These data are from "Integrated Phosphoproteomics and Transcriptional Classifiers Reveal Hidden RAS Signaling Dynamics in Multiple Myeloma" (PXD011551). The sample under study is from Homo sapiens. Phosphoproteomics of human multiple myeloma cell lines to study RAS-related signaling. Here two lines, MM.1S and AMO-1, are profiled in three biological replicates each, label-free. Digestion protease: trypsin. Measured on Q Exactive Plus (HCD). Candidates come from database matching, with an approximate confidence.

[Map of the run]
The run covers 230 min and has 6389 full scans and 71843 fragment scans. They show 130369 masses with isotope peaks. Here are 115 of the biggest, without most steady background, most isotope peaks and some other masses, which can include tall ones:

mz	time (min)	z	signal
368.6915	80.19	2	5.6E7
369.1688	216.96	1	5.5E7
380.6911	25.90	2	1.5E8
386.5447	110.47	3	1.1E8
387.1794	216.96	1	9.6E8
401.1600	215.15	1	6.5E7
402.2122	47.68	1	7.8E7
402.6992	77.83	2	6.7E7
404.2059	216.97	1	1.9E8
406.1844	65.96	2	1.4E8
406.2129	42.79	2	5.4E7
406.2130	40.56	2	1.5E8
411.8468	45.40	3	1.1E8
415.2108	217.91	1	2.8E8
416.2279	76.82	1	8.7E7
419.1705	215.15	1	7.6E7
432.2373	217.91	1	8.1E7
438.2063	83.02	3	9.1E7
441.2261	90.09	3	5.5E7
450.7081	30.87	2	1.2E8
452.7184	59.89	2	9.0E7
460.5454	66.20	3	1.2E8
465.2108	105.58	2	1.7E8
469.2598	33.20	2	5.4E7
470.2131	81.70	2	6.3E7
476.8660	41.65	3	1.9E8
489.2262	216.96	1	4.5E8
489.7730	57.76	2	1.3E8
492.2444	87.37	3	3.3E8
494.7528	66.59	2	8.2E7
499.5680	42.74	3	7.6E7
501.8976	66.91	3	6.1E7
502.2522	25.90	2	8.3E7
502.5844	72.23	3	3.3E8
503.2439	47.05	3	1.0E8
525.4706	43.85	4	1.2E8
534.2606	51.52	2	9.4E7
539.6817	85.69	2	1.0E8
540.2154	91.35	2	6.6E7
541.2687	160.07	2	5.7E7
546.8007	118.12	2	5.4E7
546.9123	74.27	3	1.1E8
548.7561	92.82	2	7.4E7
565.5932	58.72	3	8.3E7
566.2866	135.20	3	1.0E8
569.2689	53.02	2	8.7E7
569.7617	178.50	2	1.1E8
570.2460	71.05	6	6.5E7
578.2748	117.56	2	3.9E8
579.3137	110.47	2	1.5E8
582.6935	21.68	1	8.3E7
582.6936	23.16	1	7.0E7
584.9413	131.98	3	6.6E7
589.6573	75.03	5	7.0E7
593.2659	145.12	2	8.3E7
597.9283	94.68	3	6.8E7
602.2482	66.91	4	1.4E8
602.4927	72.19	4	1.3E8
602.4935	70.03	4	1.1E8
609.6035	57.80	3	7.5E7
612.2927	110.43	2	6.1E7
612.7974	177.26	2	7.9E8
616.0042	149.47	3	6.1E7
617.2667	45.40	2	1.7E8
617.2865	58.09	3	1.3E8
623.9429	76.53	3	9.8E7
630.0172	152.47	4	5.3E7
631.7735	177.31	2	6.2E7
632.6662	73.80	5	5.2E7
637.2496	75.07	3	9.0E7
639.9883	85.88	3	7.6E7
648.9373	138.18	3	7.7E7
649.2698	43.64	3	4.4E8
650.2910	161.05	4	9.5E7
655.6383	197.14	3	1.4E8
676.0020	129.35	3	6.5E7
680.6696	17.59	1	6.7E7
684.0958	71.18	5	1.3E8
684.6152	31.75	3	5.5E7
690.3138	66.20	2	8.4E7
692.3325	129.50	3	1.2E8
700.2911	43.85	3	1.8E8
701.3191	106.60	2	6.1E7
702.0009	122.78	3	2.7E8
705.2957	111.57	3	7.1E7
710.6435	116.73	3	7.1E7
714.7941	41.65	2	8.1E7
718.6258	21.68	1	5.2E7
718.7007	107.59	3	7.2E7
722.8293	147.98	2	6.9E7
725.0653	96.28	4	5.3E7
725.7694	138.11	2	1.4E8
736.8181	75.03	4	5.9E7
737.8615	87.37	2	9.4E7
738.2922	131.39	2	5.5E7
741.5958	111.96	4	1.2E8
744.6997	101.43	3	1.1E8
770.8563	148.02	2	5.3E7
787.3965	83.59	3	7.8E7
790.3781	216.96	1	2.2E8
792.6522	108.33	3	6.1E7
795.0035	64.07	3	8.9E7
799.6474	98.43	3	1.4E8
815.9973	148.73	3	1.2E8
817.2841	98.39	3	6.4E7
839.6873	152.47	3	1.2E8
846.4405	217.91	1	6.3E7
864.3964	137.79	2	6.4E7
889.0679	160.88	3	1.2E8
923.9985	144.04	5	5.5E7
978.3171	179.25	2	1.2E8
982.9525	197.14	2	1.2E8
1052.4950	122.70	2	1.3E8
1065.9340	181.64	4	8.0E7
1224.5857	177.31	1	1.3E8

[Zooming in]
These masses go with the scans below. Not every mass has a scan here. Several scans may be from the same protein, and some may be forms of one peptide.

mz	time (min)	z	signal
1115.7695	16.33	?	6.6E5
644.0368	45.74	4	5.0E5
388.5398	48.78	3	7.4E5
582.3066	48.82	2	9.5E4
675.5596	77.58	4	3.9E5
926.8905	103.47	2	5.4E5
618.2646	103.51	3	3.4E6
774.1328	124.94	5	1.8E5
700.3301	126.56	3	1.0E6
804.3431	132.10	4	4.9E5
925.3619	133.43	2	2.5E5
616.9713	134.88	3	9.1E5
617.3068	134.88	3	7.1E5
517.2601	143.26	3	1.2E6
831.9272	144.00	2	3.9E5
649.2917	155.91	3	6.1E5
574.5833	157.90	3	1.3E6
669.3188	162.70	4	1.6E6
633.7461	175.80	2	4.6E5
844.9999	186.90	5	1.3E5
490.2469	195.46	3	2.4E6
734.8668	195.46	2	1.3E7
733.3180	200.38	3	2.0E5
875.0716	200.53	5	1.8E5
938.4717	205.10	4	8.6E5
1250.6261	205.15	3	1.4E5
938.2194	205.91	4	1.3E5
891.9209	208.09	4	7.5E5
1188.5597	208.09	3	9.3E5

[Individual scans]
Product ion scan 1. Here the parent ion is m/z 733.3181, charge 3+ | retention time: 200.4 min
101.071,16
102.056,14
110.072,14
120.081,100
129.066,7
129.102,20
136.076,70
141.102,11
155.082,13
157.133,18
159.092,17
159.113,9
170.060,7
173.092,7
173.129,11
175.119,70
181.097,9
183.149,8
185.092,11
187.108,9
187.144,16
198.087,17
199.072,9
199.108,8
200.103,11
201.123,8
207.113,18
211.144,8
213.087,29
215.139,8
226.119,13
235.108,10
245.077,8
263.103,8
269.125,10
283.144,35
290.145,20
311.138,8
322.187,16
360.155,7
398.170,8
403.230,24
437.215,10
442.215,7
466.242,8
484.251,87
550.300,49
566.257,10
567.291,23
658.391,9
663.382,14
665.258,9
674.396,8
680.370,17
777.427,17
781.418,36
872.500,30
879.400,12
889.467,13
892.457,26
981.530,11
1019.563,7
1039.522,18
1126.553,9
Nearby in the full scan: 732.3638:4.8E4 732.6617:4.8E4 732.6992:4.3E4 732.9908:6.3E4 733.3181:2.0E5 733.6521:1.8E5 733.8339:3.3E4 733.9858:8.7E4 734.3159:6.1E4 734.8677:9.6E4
Plausible peptides:
1) VSSQAEDTS[+79.9663]SSFDNLFIDR | outside chance
2) VSS[+79.9663]QAEDTSSSFDNLFIDR | outside chance
3) VSSQAEDTSS[+79.9663]SFDNLFIDR | outside chance
4) VSSQAEDT[+79.9663]SSSFDNLFIDR | outside chance
These differ only in where the modification sits.
Assigned peaks, assuming the first: Imm-Q at 101.071, Imm-E at 102.056, Imm-F at 120.081, a2 at 159.113, y1 at 175.119, b2 at 187.108, y2 at 290.145, y3 at 403.230, y4 at 550.300, y5 at 663.382, y6 at 777.427, y7 at 892.457, y8 at 1039.522, y9 at 1126.553

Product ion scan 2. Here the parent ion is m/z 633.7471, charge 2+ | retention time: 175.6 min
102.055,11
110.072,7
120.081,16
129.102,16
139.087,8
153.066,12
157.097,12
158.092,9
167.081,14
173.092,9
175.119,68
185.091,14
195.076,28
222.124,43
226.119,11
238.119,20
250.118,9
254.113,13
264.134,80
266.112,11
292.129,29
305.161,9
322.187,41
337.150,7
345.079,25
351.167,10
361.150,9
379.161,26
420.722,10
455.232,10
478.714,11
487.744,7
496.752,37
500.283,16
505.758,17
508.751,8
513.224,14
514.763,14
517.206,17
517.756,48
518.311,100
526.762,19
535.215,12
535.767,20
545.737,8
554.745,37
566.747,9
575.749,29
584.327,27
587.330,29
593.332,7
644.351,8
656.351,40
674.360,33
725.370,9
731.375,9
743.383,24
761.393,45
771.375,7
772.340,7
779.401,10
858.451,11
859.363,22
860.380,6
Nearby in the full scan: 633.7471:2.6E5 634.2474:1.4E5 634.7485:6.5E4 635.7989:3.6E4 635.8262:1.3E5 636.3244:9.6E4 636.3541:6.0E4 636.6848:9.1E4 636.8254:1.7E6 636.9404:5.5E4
Plausible peptides:
1) [+42.0106]-TS[+79.9663]PSSS[+79.9663]PVFR | probable
Assigned peaks: Imm-F at 120.081, y1-NH3 at 158.092, y1 at 175.119, y2-NH3 at 305.161, y2 at 322.187, y8²⁺ at 478.714, y9-H3PO4²⁺ at 513.224, y4 at 518.311, y5-H3PO4 at 587.330, y6-H3PO4 at 674.360, y7-H3PO4 at 761.393, y6 at 772.340, y8-H3PO4 at 858.451, y7 at 859.363

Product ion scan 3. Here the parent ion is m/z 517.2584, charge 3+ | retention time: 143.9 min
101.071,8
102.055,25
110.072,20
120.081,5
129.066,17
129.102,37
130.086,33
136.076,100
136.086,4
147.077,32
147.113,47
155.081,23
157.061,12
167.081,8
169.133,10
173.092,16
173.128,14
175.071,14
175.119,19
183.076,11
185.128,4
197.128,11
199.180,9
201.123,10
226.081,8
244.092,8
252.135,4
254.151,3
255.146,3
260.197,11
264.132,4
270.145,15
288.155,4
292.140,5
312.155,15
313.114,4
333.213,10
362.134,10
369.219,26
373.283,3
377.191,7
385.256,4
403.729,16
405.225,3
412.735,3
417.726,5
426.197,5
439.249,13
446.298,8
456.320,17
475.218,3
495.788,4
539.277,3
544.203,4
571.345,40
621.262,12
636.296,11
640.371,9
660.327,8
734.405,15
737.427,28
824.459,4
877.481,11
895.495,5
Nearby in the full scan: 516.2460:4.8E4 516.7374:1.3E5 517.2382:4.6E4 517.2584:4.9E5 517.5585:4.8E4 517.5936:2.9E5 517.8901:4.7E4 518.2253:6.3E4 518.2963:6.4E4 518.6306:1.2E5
Plausible peptides:
1) SSSSLLAS[+79.9663]PGHISVK | favoured
2) SSSS[+79.9663]LLASPGHISVK | outside chance
3) SSS[+79.9663]SLLASPGHISVK | outside chance
4) S[+79.9663]SSSLLASPGHISVK | outside chance
These differ only in where the modification sits.
Assigned peaks, assuming the first: Imm-H at 110.072, y1-H2O at 129.102, y1-NH3 at 130.086, a2 at 147.077, y1 at 147.113, b2-H2O at 157.061, b2 at 175.071, b3-H2O at 244.092, SSL-H2O internal at 270.145, SSL internal at 288.155, PGH internal at 292.140, y3 at 333.213, y7²⁺ at 369.219, y8-H3PO4²⁺ at 403.729, PGHI internal at 405.225, y9-H3PO4²⁺ at 439.249, y4 at 446.298, y10-H3PO4²⁺ at 495.788, y7 at 737.427, y9-H3PO4 at 877.481

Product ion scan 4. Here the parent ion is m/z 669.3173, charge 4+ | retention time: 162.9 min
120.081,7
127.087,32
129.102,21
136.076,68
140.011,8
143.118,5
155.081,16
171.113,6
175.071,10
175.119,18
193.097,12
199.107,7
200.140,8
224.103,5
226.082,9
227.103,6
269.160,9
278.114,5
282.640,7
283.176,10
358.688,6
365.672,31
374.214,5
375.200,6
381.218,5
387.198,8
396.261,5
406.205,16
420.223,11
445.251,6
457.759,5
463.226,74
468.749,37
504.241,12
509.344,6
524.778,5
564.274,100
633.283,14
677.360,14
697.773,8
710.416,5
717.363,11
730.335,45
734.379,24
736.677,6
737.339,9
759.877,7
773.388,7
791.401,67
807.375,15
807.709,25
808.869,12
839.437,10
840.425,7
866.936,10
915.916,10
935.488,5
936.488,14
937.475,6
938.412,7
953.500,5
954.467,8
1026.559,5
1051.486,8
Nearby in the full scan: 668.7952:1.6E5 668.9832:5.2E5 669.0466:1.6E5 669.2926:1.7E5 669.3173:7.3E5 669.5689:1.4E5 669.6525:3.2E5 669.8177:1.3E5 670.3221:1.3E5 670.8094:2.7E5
Plausible peptides:
1) KAS[+79.9663]PEAASTPRDPIDVDLPEEAER via the M+1 peak | favoured
2) KASPEAAS[+79.9663]TPRDPIDVDLPEEAER via the M+1 peak | outside chance
3) KASPEAAST[+79.9663]PRDPIDVDLPEEAER via the M+1 peak | outside chance
These differ only in where the modification sits.
Assigned peaks, assuming the first: y1 at 175.119, b2 at 200.140, b3-H3PO4 at 269.160, y6²⁺ at 365.672, y3 at 375.200, y4 at 504.241, y5 at 633.283, y6 at 730.335, b15-H3PO4²⁺ at 759.877, b15²⁺ at 808.869, b17-H3PO4²⁺ at 866.936, b17²⁺ at 915.916

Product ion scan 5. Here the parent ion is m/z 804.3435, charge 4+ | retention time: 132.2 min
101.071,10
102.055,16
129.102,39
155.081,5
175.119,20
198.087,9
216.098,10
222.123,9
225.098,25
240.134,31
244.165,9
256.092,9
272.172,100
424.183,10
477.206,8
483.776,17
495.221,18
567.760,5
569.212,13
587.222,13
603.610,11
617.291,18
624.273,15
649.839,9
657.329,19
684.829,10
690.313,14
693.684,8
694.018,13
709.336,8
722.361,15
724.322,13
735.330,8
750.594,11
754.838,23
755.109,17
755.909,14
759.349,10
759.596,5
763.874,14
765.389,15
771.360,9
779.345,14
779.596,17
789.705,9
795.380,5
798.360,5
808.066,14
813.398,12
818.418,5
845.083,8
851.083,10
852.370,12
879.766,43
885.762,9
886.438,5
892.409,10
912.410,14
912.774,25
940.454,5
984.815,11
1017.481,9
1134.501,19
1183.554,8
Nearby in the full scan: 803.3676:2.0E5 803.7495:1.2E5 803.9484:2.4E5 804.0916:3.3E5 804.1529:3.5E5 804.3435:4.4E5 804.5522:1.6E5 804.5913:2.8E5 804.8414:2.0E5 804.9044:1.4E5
Plausible peptides:
1) SHMSGSPGPGGS[+79.9663]NTAPST[+79.9663]PVIGGSDKPGMEEK via the M+1 peak | outside chance
2) SHMSGSPGPGGSNTAPS[+79.9663]T[+79.9663]PVIGGSDKPGMEEK via the M+1 peak | outside chance
3) SHMSGSPGPGGSNT[+79.9663]APST[+79.9663]PVIGGSDKPGMEEK via the M+1 peak | outside chance
4) SHMSGS[+79.9663]PGPGGSNTAPST[+79.9663]PVIGGSDKPGMEEK via the M+1 peak | outside chance
These differ only in where the modification sits.
Assigned peaks, assuming the first: Imm-E at 102.055, y1-H2O at 129.102, b2 at 225.098, y11²⁺ at 567.760, b6-H2O at 569.212, b6 at 587.222, y17³⁺ at 603.610, y6 at 690.313, y14²⁺ at 722.361, y15-H3PO4²⁺ at 763.874, p-H3PO4⁴⁺ at 779.596, y11 at 1134.501

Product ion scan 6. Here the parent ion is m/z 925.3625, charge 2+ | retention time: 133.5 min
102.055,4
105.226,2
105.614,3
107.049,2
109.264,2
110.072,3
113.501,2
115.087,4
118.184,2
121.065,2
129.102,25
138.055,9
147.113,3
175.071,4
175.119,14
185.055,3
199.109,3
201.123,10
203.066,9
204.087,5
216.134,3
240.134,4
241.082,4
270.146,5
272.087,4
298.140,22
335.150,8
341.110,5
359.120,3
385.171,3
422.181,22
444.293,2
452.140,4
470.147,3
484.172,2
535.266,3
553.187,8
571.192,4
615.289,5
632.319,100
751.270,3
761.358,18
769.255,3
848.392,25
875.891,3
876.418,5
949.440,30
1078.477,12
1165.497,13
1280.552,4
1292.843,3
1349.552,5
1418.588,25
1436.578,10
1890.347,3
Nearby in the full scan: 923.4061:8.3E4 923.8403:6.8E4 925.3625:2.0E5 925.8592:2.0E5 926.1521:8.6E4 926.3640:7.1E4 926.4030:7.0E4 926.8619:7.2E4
Plausible peptides:
1) DSISS[+79.9663]DSETSEPLSC[+57.0215]R | uncertain
2) DSIS[+79.9663]SDSETSEPLSC[+57.0215]R | outside chance
These differ only in where the modification sits.
Assigned peaks, assuming the first: Imm-E at 102.055, a2 at 175.071, y1 at 175.119, b2-H2O at 185.055, SI internal at 201.123, b2 at 203.066, b3-H2O at 298.140, y2 at 335.150, b4-H2O at 385.171, y3 at 422.181, y4 at 535.266, y5-NH3 at 615.289, y5 at 632.319, y6 at 761.358, y7 at 848.392, y8 at 949.440, y9 at 1078.477, y11 at 1280.552, y12-H3PO4 at 1349.552, y13-H3PO4 at 1436.578

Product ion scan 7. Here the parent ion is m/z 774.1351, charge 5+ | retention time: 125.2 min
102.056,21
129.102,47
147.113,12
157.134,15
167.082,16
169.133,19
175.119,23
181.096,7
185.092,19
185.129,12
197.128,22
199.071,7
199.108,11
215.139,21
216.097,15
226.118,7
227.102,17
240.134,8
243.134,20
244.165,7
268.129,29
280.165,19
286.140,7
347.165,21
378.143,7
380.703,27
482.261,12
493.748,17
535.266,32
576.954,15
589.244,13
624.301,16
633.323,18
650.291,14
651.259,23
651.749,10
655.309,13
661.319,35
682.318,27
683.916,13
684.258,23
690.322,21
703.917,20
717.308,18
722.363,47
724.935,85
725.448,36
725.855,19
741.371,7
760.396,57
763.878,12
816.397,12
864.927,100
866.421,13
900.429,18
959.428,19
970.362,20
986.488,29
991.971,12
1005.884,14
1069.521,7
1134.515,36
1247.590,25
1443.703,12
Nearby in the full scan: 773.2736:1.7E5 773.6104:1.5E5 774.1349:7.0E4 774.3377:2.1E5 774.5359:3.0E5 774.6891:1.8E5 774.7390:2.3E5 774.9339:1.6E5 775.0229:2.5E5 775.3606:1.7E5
Plausible peptides:
1) KTSIKS[+79.9663]HM[+15.9949]S[+79.9663]GS[+79.9663]PGPGGSNTAPSTPVIGGSDKPGMEEK | outside chance
2) KTS[+79.9663]IKSHM[+15.9949]S[+79.9663]GS[+79.9663]PGPGGSNTAPSTPVIGGSDKPGMEEK | outside chance
3) KTS[+79.9663]IKS[+79.9663]HM[+15.9949]SGS[+79.9663]PGPGGSNTAPSTPVIGGSDKPGMEEK | outside chance
4) KT[+79.9663]SIKSHM[+15.9949]S[+79.9663]GS[+79.9663]PGPGGSNTAPSTPVIGGSDKPGMEEK | outside chance
These differ only in where the modification sits.
Assigned peaks, assuming the first: Imm-E at 102.056, y1-H2O at 129.102, y1 at 147.113, PST-H2O internal at 268.129, PST internal at 286.140, PSTPV internal at 482.261, y17³⁺ at 576.954, y12²⁺ at 624.301, b11-H3PO4²⁺ at 651.749, y6 at 690.322, y14²⁺ at 722.363, y15-H2O²⁺ at 763.878, y16²⁺ at 816.397, y17²⁺ at 864.927, y18²⁺ at 900.429, y11 at 1134.515, y12 at 1247.590, y14 at 1443.703

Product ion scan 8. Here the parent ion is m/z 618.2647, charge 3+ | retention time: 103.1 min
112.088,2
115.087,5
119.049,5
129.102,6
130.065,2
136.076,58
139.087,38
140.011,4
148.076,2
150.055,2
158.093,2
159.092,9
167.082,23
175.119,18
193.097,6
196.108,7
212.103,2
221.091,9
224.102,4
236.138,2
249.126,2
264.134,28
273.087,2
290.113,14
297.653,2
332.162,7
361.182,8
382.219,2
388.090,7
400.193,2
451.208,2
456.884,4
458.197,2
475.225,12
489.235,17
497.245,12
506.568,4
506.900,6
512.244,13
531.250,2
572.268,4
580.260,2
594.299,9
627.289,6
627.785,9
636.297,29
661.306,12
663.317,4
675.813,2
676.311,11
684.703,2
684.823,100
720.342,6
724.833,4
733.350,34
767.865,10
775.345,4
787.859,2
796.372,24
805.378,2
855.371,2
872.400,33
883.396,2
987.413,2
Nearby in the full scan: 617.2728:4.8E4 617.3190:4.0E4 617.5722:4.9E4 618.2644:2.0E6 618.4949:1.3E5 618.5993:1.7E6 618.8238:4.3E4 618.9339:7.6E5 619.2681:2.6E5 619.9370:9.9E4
Plausible peptides:
1) YGS[+79.9663]PPQRDPNWNGER | secure
Assigned peaks: Imm-R-NH3 at 112.088, Imm-Y at 136.076, y1-NH3 at 158.093, Imm-W at 159.092, y1 at 175.119, a2 at 193.097, PN internal at 212.103, b2 at 221.091, b3-H3PO4 at 290.113, y3 at 361.182, PQR internal at 382.219, b3 at 388.090, QRD internal at 400.193, y4-NH3 at 458.197, y4 at 475.225, y12³⁺ at 489.235, PQRD internal at 497.245, y9²⁺ at 572.268, PPQRD internal at 594.299, y10-H2O²⁺ at 627.289, y10-NH3²⁺ at 627.785, y10²⁺ at 636.297, y5 at 661.306, y11-H2O²⁺ at 675.813, y11-NH3²⁺ at 676.311, y11²⁺ at 684.823, y12-NH3²⁺ at 724.833, y12²⁺ at 733.350, y13-H3PO4²⁺ at 767.865, y6 at 775.345, y14-H3PO4²⁺ at 796.372, y7-NH3 at 855.371, y7 at 872.400

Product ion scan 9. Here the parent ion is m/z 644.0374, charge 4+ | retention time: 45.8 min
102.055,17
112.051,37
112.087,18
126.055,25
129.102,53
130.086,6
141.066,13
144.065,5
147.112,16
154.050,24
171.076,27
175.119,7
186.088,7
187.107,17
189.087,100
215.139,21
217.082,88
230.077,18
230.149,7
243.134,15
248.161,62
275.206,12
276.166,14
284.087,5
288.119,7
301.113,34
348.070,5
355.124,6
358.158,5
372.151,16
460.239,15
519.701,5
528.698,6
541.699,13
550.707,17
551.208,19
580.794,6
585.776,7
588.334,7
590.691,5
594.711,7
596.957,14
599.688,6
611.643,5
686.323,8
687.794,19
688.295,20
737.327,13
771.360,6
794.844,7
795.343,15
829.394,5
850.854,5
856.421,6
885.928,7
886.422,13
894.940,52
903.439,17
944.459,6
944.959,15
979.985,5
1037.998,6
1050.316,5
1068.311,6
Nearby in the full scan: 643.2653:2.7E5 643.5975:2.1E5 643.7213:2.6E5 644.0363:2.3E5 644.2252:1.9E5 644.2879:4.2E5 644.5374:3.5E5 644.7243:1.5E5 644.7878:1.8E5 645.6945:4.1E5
Plausible peptides:
1) SEANDAVNS[+79.9663]STKEEKGEEKPDTK | uncertain
2) SEANDAVNSS[+79.9663]TKEEKGEEKPDTK | outside chance
3) SEANDAVNSST[+79.9663]KEEKGEEKPDTK | outside chance
These differ only in where the modification sits.
Assigned peaks, assuming the first: Imm-E at 102.055, y1-H2O at 129.102, y1-NH3 at 130.086, y1 at 147.112, a2 at 189.087, b2 at 217.082, y2-H2O at 230.149, y2 at 248.161, b3 at 288.119, AND internal at 301.113, ANDA internal at 372.151, y4 at 460.239, y10²⁺ at 580.794, y5 at 588.334, y18³⁺ at 686.323, y7-NH3 at 829.394, y8-NH3 at 886.422, y16-H3PO4²⁺ at 894.940, y8 at 903.439, y17-H3PO4²⁺ at 944.459, y18-H3PO4²⁺ at 979.985

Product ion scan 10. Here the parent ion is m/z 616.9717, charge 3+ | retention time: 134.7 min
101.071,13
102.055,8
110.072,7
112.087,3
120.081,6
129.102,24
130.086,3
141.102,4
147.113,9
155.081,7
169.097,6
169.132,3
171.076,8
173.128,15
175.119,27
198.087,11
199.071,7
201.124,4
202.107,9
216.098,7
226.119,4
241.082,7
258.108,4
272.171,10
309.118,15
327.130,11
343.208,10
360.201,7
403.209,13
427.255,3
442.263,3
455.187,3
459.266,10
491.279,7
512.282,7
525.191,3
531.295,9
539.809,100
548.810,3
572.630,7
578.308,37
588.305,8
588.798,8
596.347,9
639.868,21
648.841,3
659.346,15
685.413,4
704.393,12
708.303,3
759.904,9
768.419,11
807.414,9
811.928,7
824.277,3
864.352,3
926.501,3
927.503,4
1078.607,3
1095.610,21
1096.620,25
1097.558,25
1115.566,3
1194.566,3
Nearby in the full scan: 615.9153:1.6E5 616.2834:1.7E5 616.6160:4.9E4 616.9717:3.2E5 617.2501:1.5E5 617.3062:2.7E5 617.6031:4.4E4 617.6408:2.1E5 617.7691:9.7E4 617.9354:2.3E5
Plausible peptides:
1) QSQESLPGAVS[+79.9663]PLSGRR | secure
Assigned peaks: a1 at 101.071, Imm-E at 102.055, Imm-R-NH3 at 112.087, PG internal at 155.081, SL-CO internal at 173.128, y1 at 175.119, b2-H2O at 198.087, b2-NH3 at 199.071, SL internal at 201.124, b2 at 216.098, PGA internal at 226.119, QE internal at 258.108, b3-NH3 at 327.130, y6²⁺ at 343.208, y8-H3PO4²⁺ at 427.255, b4-H2O at 455.187, y10-H3PO4²⁺ at 491.279, y11-H3PO4²⁺ at 539.809, y11²⁺ at 588.798, y12-H3PO4²⁺ at 596.347, y13-H3PO4²⁺ at 639.868, y6 at 685.413, y14-H3PO4²⁺ at 704.393, y15-H3PO4²⁺ at 768.419, y16-H3PO4²⁺ at 811.928, y11-H3PO4 at 1078.607

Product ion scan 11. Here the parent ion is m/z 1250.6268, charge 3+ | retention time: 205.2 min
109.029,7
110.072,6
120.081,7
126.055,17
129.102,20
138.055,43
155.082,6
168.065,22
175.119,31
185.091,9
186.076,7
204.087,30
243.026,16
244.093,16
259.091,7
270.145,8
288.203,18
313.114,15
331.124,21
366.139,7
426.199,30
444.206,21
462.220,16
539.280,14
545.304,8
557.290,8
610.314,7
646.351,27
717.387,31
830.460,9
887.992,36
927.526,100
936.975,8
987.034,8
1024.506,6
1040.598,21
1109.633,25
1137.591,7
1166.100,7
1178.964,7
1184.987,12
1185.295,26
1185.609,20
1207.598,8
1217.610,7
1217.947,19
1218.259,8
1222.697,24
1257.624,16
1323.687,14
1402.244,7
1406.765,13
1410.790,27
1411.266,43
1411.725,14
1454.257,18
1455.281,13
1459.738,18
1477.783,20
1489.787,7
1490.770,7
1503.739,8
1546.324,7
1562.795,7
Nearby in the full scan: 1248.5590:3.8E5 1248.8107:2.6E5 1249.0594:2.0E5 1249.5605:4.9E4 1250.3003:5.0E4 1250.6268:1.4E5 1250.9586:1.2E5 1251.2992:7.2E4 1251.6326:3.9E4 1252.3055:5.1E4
Plausible peptides:
1) SSSSLLASPGHISVKEPTPSIAS[+79.9663]DIS[+79.9663]LPIATQELR via the M+1 peak | uncertain
2) SSSSLLASPGHISVKEPTPS[+79.9663]IASDIS[+79.9663]LPIATQELR via the M+1 peak | outside chance
3) SSSSLLASPGHISVKEPT[+79.9663]PSIASDIS[+79.9663]LPIATQELR via the M+1 peak | outside chance
These differ only in where the modification sits.
Assigned peaks, assuming the first: Imm-H at 110.072, PG internal at 155.082, y1 at 175.119, SP internal at 185.091, b3-H2O at 244.093, y2 at 288.203, b4-H2O at 331.124, b5-H2O at 444.206, b5 at 462.220, y4 at 545.304, b6-H2O at 557.290, y6 at 717.387, y8 at 927.526, y17-H3PO4²⁺ at 936.975, b11 at 1024.506, y10-H3PO4 at 1109.633, b12 at 1137.591, b24-H3PO4²⁺ at 1166.100, y10 at 1207.598, b14 at 1323.687

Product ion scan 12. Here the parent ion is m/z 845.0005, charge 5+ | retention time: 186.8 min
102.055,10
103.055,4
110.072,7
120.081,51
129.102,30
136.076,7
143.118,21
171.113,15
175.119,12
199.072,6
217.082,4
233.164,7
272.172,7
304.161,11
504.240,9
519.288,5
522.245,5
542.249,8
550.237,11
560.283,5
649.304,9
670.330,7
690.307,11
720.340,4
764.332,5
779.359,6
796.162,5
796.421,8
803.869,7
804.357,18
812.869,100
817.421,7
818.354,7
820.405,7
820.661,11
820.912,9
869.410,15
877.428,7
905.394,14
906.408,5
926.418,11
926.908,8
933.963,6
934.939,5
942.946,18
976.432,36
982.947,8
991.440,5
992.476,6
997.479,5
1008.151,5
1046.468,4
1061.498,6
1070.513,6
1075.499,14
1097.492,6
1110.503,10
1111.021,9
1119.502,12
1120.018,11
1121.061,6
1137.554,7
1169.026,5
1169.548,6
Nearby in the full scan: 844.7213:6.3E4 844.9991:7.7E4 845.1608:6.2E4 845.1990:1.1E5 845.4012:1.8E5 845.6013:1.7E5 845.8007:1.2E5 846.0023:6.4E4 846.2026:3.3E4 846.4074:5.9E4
Plausible peptides:
1) AVSPPHLDGPPS[+79.9663]PRS[+79.9663]PVIGSEVFLPNSNHVASGAGEAEER | favoured
Assigned peaks: Imm-E at 102.055, Imm-H at 110.072, Imm-F at 120.081, a2 at 143.118, b2 at 171.113, y1 at 175.119, SE-H2O internal at 199.072, SE internal at 217.082, y2 at 304.161, y4 at 504.240, y16³⁺ at 542.249, PNSNH internal at 550.237, PPHLD internal at 560.283, PNSNHV internal at 649.304, y6 at 690.307, b15-H3PO4²⁺ at 779.359, y16-H2O²⁺ at 803.869, y16-NH3²⁺ at 804.357, y16²⁺ at 812.869, b8 at 817.421, y8 at 818.354, y17²⁺ at 869.410, b17-H3PO4²⁺ at 877.428, y9 at 905.394, b17²⁺ at 926.418, b18-H3PO4²⁺ at 933.963, y18²⁺ at 942.946, y10 at 976.432, b18²⁺ at 982.947, y19²⁺ at 992.476, b20-NH3²⁺ at 1046.468, b21-H3PO4²⁺ at 1070.513, y11 at 1075.499, b21-H2O²⁺ at 1110.503, b21²⁺ at 1119.502, y22-H2O²⁺ at 1120.018, b22²⁺ at 1169.026

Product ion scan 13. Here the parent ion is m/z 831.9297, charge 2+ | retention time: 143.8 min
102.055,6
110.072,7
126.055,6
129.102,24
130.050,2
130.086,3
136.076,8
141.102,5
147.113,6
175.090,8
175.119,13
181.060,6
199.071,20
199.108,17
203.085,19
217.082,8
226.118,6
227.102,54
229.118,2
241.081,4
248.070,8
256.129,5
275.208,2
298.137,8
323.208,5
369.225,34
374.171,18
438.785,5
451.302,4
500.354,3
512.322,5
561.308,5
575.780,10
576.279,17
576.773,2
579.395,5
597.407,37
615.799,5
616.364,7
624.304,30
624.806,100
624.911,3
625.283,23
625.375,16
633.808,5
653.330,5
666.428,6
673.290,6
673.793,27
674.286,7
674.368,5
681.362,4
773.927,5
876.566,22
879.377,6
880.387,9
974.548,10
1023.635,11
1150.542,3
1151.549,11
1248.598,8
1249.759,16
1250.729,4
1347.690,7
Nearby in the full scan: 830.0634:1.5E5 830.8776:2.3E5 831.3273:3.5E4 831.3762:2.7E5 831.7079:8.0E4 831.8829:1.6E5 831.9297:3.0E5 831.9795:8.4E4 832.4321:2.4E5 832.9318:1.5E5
Plausible peptides:
1) ESVPEFPLS[+79.9663]PPKKK | secure
Assigned peaks: a1 at 102.055, y1-H2O at 129.102, y1-NH3 at 130.086, y1 at 147.113, b2-H2O at 199.071, b2 at 217.082, y2 at 275.208, b3-H2O at 298.137, PPK internal at 323.208, PEF internal at 374.171, y8-H3PO4²⁺ at 438.785, PPKK internal at 451.302, y4 at 500.354, y9-H3PO4²⁺ at 512.322, y9²⁺ at 561.308, y5 at 597.407, y11-H3PO4²⁺ at 625.375, y6-H3PO4 at 666.428, y8-H3PO4 at 876.566, y8 at 974.548, y9-H3PO4 at 1023.635

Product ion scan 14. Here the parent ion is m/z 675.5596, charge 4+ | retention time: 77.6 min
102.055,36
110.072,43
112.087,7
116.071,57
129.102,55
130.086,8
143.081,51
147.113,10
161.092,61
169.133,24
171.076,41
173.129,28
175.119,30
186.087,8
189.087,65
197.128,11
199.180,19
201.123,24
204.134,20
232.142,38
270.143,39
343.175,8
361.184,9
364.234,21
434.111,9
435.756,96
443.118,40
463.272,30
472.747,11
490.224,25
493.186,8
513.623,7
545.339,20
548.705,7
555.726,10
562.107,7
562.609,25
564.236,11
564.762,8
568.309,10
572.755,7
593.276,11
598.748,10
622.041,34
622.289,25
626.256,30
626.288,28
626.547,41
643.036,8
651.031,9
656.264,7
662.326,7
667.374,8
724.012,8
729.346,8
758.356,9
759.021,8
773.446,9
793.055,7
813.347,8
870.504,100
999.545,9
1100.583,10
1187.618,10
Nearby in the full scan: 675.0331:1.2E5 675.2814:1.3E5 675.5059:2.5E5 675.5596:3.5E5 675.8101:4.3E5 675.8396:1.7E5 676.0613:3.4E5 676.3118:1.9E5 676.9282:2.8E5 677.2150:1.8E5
Plausible peptides:
1) STVTGERQS[+79.9663]GDGQESTEPVENKVGK | uncertain
2) STVTGERQSGDGQES[+79.9663]TEPVENKVGK | outside chance
3) STVT[+79.9663]GERQSGDGQESTEPVENKVGK | outside chance
These differ only in where the modification sits.
Assigned peaks, assuming the first: Imm-E at 102.055, Imm-R-NH3 at 112.087, y1-H2O at 129.102, y1-NH3 at 130.086, y1 at 147.113, a2 at 161.092, b2-H2O at 171.076, b2 at 189.087, y2 at 204.134, b3-H2O at 270.143, y8²⁺ at 435.756, y5 at 545.339, PVENK internal at 568.309, PVENKV internal at 667.374, y7 at 773.446, y8 at 870.504, y9 at 999.545, y10 at 1100.583, y11 at 1187.618

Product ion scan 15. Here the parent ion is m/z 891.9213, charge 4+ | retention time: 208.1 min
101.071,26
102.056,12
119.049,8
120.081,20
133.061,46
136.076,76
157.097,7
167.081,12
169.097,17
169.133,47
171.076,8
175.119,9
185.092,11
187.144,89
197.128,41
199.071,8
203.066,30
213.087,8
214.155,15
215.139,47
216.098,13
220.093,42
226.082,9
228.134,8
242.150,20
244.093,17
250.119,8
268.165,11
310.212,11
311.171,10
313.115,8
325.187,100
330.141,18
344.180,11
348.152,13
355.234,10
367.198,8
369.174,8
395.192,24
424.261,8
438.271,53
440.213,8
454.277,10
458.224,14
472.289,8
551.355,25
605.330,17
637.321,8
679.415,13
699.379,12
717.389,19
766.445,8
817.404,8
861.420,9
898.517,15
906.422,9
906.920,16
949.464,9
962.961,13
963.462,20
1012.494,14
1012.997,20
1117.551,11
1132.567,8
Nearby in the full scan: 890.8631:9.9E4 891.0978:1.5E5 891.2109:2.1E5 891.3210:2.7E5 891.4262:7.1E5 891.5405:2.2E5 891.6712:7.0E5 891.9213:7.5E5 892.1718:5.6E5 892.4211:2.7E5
Plausible peptides:
1) TLENPVLAS[+79.9663]PPKEDEDGASEENYVPVQLLQSN via the M+2 peak | uncertain
Assigned peaks: Imm-Q at 101.071, Imm-E at 102.056, y1 at 133.061, Imm-Y at 136.076, a2 at 187.144, b2-H2O at 197.128, y2-NH3 at 203.066, b2 at 215.139, GAS internal at 216.098, y2 at 220.093, DGA internal at 244.093, PVL internal at 310.212, NPV internal at 311.171, PVQ internal at 325.187, y3-H2O at 330.141, b3 at 344.180, y3 at 348.152, QLL internal at 355.234, PVQL internal at 438.271, b4-H2O at 440.213, b4 at 458.224, PVQLL internal at 551.355, b6-NH3 at 637.321, PVQLLQ internal at 679.415

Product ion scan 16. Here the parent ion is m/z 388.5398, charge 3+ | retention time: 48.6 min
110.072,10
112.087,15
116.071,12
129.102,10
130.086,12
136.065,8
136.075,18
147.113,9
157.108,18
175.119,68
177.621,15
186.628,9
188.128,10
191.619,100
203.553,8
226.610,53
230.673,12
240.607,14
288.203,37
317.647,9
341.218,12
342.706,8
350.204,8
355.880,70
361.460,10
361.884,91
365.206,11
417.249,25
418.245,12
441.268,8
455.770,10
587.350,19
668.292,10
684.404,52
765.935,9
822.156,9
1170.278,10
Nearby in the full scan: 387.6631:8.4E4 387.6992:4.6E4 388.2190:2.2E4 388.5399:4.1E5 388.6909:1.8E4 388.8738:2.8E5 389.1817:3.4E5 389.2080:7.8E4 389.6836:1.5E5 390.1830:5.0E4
Plausible peptides:
1) RRS[+79.9663]PGLLER | secure
Assigned peaks: Imm-R-NH3 at 112.087, b2²⁺ at 157.108, y1 at 175.119, b3-H3PO4²⁺ at 191.619, b3²⁺ at 240.607, b5²⁺ at 317.647, y6²⁺ at 342.706, p-H3PO4³⁺ at 355.880, y3 at 417.249, y5 at 587.350, y6 at 684.404

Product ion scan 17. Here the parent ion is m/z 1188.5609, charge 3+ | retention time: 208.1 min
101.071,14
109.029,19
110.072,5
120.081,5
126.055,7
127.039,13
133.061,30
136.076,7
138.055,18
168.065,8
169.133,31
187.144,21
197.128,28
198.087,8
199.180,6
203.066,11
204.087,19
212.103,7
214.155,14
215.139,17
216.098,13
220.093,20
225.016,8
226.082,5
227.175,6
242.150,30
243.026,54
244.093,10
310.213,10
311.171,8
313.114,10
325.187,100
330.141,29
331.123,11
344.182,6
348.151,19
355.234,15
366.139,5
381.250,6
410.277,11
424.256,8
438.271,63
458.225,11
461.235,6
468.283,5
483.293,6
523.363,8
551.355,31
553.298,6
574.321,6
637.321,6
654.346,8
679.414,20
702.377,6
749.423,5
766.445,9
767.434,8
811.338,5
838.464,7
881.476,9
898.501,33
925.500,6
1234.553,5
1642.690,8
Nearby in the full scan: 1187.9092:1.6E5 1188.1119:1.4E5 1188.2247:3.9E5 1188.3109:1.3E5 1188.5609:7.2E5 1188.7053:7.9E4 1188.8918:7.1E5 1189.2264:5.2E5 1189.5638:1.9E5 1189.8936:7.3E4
Plausible peptides:
1) TLENPVLASPPKEDEDGAS[+79.9663]EENYVPVQLLQSN via the M+1 peak | favoured
2) TLENPVLAS[+79.9663]PPKEDEDGASEENYVPVQLLQSN via the M+1 peak | outside chance
These differ only in where the modification sits.
Assigned peaks, assuming the first: Imm-Q at 101.071, y1 at 133.061, Imm-Y at 136.076, a2 at 187.144, b2-H2O at 197.128, y2-NH3 at 203.066, b2 at 215.139, y2 at 220.093, DGA internal at 244.093, PVL internal at 310.213, NPV internal at 311.171, PVQ internal at 325.187, y3-H2O at 330.141, y3-NH3 at 331.123, b3 at 344.182, y3 at 348.151, QLL internal at 355.234, PVLA internal at 381.250, NPVL internal at 424.256, PVQL internal at 438.271, b4 at 458.225, y4 at 461.235, PVLAS internal at 468.283, QLLQ internal at 483.293, PVQLL internal at 551.355, y5 at 574.321, b6-NH3 at 637.321, b6 at 654.346, PVQLLQ internal at 679.414, y6 at 702.377, b7-H2O at 749.423, b7 at 767.434, b8 at 838.464, y8-NH3 at 881.476, y8 at 898.501, b9 at 925.500, b23-H3PO4²⁺ at 1234.553

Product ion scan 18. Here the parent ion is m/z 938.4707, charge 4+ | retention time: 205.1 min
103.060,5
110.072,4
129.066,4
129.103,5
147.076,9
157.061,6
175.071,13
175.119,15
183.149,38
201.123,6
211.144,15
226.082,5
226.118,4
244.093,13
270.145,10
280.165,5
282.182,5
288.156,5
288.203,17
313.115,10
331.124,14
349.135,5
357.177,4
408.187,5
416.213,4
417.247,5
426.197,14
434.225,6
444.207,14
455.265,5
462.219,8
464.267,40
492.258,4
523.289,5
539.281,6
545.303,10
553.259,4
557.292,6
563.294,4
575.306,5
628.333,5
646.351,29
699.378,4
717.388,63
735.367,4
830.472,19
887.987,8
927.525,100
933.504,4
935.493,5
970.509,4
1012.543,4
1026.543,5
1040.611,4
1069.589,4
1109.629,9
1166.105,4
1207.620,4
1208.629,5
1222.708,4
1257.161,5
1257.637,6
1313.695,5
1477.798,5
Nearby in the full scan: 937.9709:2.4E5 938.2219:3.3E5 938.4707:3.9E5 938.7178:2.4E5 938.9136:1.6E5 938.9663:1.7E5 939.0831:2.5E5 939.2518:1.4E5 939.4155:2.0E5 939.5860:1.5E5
Plausible peptides:
1) SSSSLLAS[+79.9663]PGHISVKEPTPSIASDIS[+79.9663]LPIATQELR via the M+2 peak | uncertain
2) SSSSLLASPGHISVKEPT[+79.9663]PSIASDIS[+79.9663]LPIATQELR via the M+2 peak | outside chance
3) SSSSLLASPGHIS[+79.9663]VKEPTPSIASDIS[+79.9663]LPIATQELR via the M+2 peak | outside chance
4) SSSSLLASPGHISVKEPTPS[+79.9663]IASDIS[+79.9663]LPIATQELR via the M+2 peak | outside chance
These differ only in where the modification sits.
Assigned peaks, assuming the first: Imm-H at 110.072, a2 at 147.076, b2-H2O at 157.061, b2 at 175.071, y1 at 175.119, LP-CO internal at 183.149, SL internal at 201.123, LP internal at 211.144, b3-H2O at 244.093, SSL-H2O internal at 270.145, PIA internal at 282.182, SSL internal at 288.156, y2 at 288.203, b4-H2O at 331.124, b4 at 349.135, y3 at 417.247, a5 at 434.225, b5-H2O at 444.207, y8-H2O²⁺ at 455.265, b5 at 462.219, y8²⁺ at 464.267, PGHIS internal at 492.258, y4 at 545.303, b6-H2O at 557.292, b6 at 575.306, b7-H2O at 628.333, y6-H2O at 699.378, y6 at 717.388, y7 at 830.472, y8 at 927.525, y9 at 1040.611, y10-H3PO4 at 1109.629, b24-H3PO4²⁺ at 1166.105, y11-H3PO4 at 1222.708, y23-H2O²⁺ at 1257.637

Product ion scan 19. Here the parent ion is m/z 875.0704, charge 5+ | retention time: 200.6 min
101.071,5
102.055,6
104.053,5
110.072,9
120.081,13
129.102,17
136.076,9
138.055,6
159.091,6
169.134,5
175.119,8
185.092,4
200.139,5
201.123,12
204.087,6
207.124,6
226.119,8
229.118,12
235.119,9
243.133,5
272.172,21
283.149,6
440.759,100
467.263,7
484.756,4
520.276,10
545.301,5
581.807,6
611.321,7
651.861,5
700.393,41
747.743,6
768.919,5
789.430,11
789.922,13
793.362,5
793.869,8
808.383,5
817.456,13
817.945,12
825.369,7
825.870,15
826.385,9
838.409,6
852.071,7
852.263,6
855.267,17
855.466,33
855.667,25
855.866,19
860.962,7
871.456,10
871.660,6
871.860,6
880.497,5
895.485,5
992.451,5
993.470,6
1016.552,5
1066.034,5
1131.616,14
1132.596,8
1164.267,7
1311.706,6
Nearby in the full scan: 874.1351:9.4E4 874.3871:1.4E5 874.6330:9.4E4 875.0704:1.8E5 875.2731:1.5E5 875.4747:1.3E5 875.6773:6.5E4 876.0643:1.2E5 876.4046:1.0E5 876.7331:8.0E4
Plausible peptides:
1) RGS[+79.9663]GTLLLDHISQTRPGFLPPLNVSPHPPIPDIRPQPGGR via the M+1 peak | favoured
2) RGSGT[+79.9663]LLLDHISQTRPGFLPPLNVSPHPPIPDIRPQPGGR via the M+1 peak | outside chance
These differ only in where the modification sits.
Assigned peaks, assuming the first: Imm-Q at 101.071, Imm-H at 110.072, Imm-F at 120.081, y1 at 175.119, SP internal at 185.092, IS internal at 201.123, PH-CO internal at 207.124, PQ internal at 226.119, LD internal at 229.118, PH internal at 235.119, b3-H3PO4 at 283.149, y8²⁺ at 440.759, y13³⁺ at 467.263, PPIPD internal at 520.276, y15³⁺ at 545.301, y6 at 611.321, y12²⁺ at 651.861, y13²⁺ at 700.393, y21³⁺ at 747.743, y14²⁺ at 768.919, y15²⁺ at 817.456, p-H3PO4⁵⁺ at 855.267, p-H3PO4⁵⁺+i at 855.466, p-H3PO4⁵⁺+2i at 855.667, p-H3PO4⁵⁺+3i at 855.866, y16²⁺ at 860.962, p-NH3⁵⁺ at 871.456, p-NH3⁵⁺+i at 871.660, p-NH3⁵⁺+2i at 871.860, y8 at 880.497, b9-H3PO4 at 895.485, b9 at 993.470, b19-H3PO4²⁺ at 1016.552, b32³⁺ at 1164.267, y36³⁺ at 1311.706

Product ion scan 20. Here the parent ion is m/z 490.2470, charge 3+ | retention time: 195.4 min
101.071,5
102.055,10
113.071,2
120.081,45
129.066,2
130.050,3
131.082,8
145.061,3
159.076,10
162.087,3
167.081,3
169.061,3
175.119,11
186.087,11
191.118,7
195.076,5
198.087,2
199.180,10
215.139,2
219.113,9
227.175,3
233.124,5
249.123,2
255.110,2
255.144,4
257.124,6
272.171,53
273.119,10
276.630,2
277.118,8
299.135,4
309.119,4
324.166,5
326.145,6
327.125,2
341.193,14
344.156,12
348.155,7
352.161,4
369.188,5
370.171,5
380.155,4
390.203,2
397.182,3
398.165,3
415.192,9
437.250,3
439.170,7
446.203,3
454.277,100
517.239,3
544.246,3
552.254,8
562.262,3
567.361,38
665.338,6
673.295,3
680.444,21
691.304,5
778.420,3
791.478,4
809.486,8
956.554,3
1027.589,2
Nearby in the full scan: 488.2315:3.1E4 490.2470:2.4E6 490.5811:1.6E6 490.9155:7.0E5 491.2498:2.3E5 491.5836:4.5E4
Plausible peptides:
1) ASGQAFELILS[+79.9663]PR | secure
Assigned peaks: Imm-Q at 101.071, Imm-E at 102.055, Imm-F at 120.081, a2 at 131.082, SG internal at 145.061, b2 at 159.076, y1 at 175.119, GQ internal at 186.087, AF-CO internal at 191.118, b3-H2O at 198.087, LI-CO internal at 199.180, AF internal at 219.113, LI internal at 227.175, FE-CO internal at 249.123, SGQ-H2O internal at 255.110, y2-NH3 at 255.144, GQA internal at 257.124, y2 at 272.171, SGQ internal at 273.119, y4²⁺ at 276.630, FE internal at 277.118, y5-H2O²⁺ at 324.166, b4-H2O at 326.145, y3-H3PO4 at 341.193, b4 at 344.156, AFE internal at 348.155, FEL internal at 390.203, b5-H2O at 397.182, b5-NH3 at 398.165, b5 at 415.192, y3 at 439.170, y4-H3PO4 at 454.277, b6-H2O at 544.246, y4 at 552.254, b6 at 562.262, y5-H3PO4 at 567.361, y5 at 665.338, b7-H2O at 673.295, y6-H3PO4 at 680.444, b7 at 691.304, y6 at 778.420, y7-H3PO4 at 809.486, y8-H3PO4 at 956.554, y9-H3PO4 at 1027.589

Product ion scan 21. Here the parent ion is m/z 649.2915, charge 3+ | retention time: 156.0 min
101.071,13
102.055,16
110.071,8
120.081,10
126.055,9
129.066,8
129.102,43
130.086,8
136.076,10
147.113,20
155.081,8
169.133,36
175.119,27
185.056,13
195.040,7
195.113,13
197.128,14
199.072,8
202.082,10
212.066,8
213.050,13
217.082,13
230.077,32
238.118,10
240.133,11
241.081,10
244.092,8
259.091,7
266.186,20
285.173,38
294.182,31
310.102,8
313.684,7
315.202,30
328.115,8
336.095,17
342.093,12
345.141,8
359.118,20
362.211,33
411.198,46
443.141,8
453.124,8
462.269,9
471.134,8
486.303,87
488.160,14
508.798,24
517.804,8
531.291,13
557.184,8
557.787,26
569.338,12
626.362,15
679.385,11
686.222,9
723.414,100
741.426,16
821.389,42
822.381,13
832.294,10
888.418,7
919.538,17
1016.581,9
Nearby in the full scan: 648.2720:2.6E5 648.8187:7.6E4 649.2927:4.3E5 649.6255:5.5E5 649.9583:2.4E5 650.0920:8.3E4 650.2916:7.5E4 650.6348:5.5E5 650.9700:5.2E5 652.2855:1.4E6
Plausible peptides:
1) DNEESEQPPVPGT[+79.9663]PTLR | secure
Assigned peaks: Imm-Q at 101.071, Imm-E at 102.055, PG internal at 155.081, PV-CO internal at 169.133, y1 at 175.119, PP internal at 195.113, PV internal at 197.128, ES-H2O internal at 199.072, a2 at 202.082, b2-H2O at 212.066, b2-NH3 at 213.050, ES internal at 217.082, b2 at 230.077, EE-H2O internal at 241.081, NE internal at 244.092, EE internal at 259.091, y5-H3PO4²⁺ at 285.173, PPV internal at 294.182, y6-H3PO4²⁺ at 313.684, PGT[+79.9663] internal at 336.095, b3-NH3 at 342.093, SEQ internal at 345.141, b3 at 359.118, y7-H3PO4²⁺ at 362.211, y7²⁺ at 411.198, b4-NH3 at 471.134, y4 at 486.303, b4 at 488.160, y10-H3PO4²⁺ at 508.798, b5-H2O at 557.184, y10²⁺ at 557.787, y5-H3PO4 at 569.338, y6-H3PO4 at 626.362, b6-H2O at 686.222, y7-H3PO4 at 723.414, y7 at 821.389, b7 at 832.294, y9-H3PO4 at 919.538, y10-H3PO4 at 1016.581

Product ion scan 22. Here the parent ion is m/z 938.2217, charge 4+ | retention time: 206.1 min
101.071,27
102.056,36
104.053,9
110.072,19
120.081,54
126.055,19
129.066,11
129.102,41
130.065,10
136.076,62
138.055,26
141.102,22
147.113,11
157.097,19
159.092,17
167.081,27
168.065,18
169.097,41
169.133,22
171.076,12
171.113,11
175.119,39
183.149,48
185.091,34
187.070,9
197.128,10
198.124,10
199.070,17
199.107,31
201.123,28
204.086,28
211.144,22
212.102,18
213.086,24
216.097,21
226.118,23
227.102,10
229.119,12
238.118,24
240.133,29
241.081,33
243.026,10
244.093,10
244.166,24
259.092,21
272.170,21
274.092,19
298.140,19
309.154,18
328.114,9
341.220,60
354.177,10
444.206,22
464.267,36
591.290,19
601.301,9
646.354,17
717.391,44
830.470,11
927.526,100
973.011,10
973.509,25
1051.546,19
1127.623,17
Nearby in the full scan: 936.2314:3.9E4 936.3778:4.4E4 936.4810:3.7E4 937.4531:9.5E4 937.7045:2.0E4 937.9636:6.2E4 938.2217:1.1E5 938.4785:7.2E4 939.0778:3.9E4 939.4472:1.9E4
Plausible peptides: not identified

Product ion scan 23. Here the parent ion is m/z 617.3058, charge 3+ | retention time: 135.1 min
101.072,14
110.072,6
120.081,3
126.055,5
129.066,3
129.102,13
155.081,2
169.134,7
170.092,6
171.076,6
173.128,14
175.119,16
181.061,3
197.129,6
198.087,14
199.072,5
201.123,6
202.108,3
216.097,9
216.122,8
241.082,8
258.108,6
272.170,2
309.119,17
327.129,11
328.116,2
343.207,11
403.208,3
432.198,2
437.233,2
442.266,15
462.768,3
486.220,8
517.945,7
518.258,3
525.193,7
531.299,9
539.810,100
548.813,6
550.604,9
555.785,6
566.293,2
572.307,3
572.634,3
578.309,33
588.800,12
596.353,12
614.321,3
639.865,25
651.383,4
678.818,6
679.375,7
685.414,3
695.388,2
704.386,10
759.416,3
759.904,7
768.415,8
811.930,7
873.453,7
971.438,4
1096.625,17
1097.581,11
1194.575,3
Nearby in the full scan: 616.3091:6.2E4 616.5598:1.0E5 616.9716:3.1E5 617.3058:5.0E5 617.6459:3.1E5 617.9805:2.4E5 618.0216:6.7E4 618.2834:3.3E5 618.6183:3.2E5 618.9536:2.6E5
Plausible peptides:
1) QSQESLPGAVS[+79.9663]PLSGRR via the M+1 peak | secure
Assigned peaks: a1 at 101.072, GA internal at 129.066, PG internal at 155.081, SL-CO internal at 173.128, y1 at 175.119, b2-H2O at 198.087, b2-NH3 at 199.072, SL internal at 201.123, b2 at 216.097, QE internal at 258.108, b3-NH3 at 327.129, y6²⁺ at 343.207, y9-H3PO4²⁺ at 462.768, y11-H3PO4²⁺ at 539.810, y11²⁺ at 588.800, y12-H3PO4²⁺ at 596.353, y13-H3PO4²⁺ at 639.865, y6 at 685.414, y14-H3PO4²⁺ at 704.386, y15-H3PO4²⁺ at 768.415, y16-H3PO4²⁺ at 811.930

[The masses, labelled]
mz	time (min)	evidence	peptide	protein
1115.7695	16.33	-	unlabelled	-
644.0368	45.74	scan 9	SEANDAVNS[+79.9663]STKEEKGEEKPDTK (site uncertain)	CASC3
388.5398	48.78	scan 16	RRS[+79.9663]PGLLER	ANKRD34A
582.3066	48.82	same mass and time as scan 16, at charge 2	RRS[+79.9663]PGLLER	ANKRD34A
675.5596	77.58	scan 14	STVTGERQS[+79.9663]GDGQESTEPVENKVGK (site uncertain)	CASC3
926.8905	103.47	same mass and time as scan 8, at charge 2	YGS[+79.9663]PPQRDPNWNGER	CASC3
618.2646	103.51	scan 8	YGS[+79.9663]PPQRDPNWNGER	CASC3
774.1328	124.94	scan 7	KTSIKS[+79.9663]HM[+15.9949]S[+79.9663]GS[+79.9663]PGPGGSNTAPSTPVIGGSDKPGMEEK (only a guess)	ESYT2, if the peptide is right
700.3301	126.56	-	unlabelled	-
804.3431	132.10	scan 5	SHMSGSPGPGGS[+79.9663]NTAPST[+79.9663]PVIGGSDKPGMEEK via the M+1 peak (only a guess)	ESYT2, if the peptide is right
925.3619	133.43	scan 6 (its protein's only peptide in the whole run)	DSISS[+79.9663]DSETSEPLSC[+57.0215]R (site uncertain)	KDM4A (rests on one peptide)
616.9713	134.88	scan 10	QSQESLPGAVS[+79.9663]PLSGRR	ANKRD34A
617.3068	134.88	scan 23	QSQESLPGAVS[+79.9663]PLSGRR via the M+1 peak	ANKRD34A
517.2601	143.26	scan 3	SSSSLLAS[+79.9663]PGHISVK (site uncertain)	ESYT2
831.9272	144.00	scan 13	ESVPEFPLS[+79.9663]PPKKK	STMN1
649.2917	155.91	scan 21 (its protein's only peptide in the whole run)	DNEESEQPPVPGT[+79.9663]PTLR	ABCC4 (rests on one peptide)
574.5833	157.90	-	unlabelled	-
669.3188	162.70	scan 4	KAS[+79.9663]PEAASTPRDPIDVDLPEEAER via the M+1 peak (site uncertain)	PML
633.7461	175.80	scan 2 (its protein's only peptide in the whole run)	[+42.0106]-TS[+79.9663]PSSS[+79.9663]PVFR	TRPV2 (rests on one peptide)
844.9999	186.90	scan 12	AVSPPHLDGPPS[+79.9663]PRS[+79.9663]PVIGSEVFLPNSNHVASGAGEAEER (uncertain)	PML, if the peptide is right
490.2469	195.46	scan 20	ASGQAFELILS[+79.9663]PR	STMN1
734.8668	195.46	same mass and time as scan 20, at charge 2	ASGQAFELILS[+79.9663]PR	STMN1
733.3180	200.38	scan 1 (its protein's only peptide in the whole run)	VSSQAEDTS[+79.9663]SSFDNLFIDR (site uncertain)	POLR2M (rests on one peptide)
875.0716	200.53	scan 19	RGS[+79.9663]GTLLLDHISQTRPGFLPPLNVSPHPPIPDIRPQPGGR via the M+1 peak (site uncertain)	ANKRD34A
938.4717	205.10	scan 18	SSSSLLAS[+79.9663]PGHISVKEPTPSIASDIS[+79.9663]LPIATQELR via the M+2 peak (only a guess)	ESYT2, if the peptide is right
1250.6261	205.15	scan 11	SSSSLLASPGHISVKEPTPSIAS[+79.9663]DIS[+79.9663]LPIATQELR via the M+1 peak (site uncertain)	ESYT2
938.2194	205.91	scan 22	unlabelled	-
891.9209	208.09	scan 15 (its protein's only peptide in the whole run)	TLENPVLAS[+79.9663]PPKEDEDGASEENYVPVQLLQSN via the M+2 peak (uncertain)	TRPV2, if the peptide is right (rests on one peptide)
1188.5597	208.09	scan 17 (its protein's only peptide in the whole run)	TLENPVLASPPKEDEDGAS[+79.9663]EENYVPVQLLQSN via the M+1 peak (site uncertain)	TRPV2 (rests on one peptide)

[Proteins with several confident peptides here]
- Scans 2 and 17: 2 peptides of Transient receptor potential cation channel subfamily V member 2 (TRPV2, Q9Y5S1). These scans cover residues 2-11 and 733-764 of its 764 residues. Scan 15 may belong here too.
- Scans 3 and 11: 2 peptides of Extended synaptotagmin-2 (ESYT2, A0FGR8). These scans cover residues 736-770 of its 921 residues. Scans 5, 7 and 18 may belong here too.
- Scans 8, 9 and 14: 3 peptides of Protein CASC3 (CASC3, O15234). These scans cover residues 117-164 and 263-277 of its 703 residues.
- Scans 10, 16, 19 and 23: 3 peptides of Ankyrin repeat domain-containing protein 34A (ANKRD34A, Q69YU3). These scans cover residues 382-446 of its 496 residues.
- Scans 13 and 20: 2 peptides of Stathmin (STMN1, P16949). These scans cover residues 15-27 and 30-43 of its 149 residues.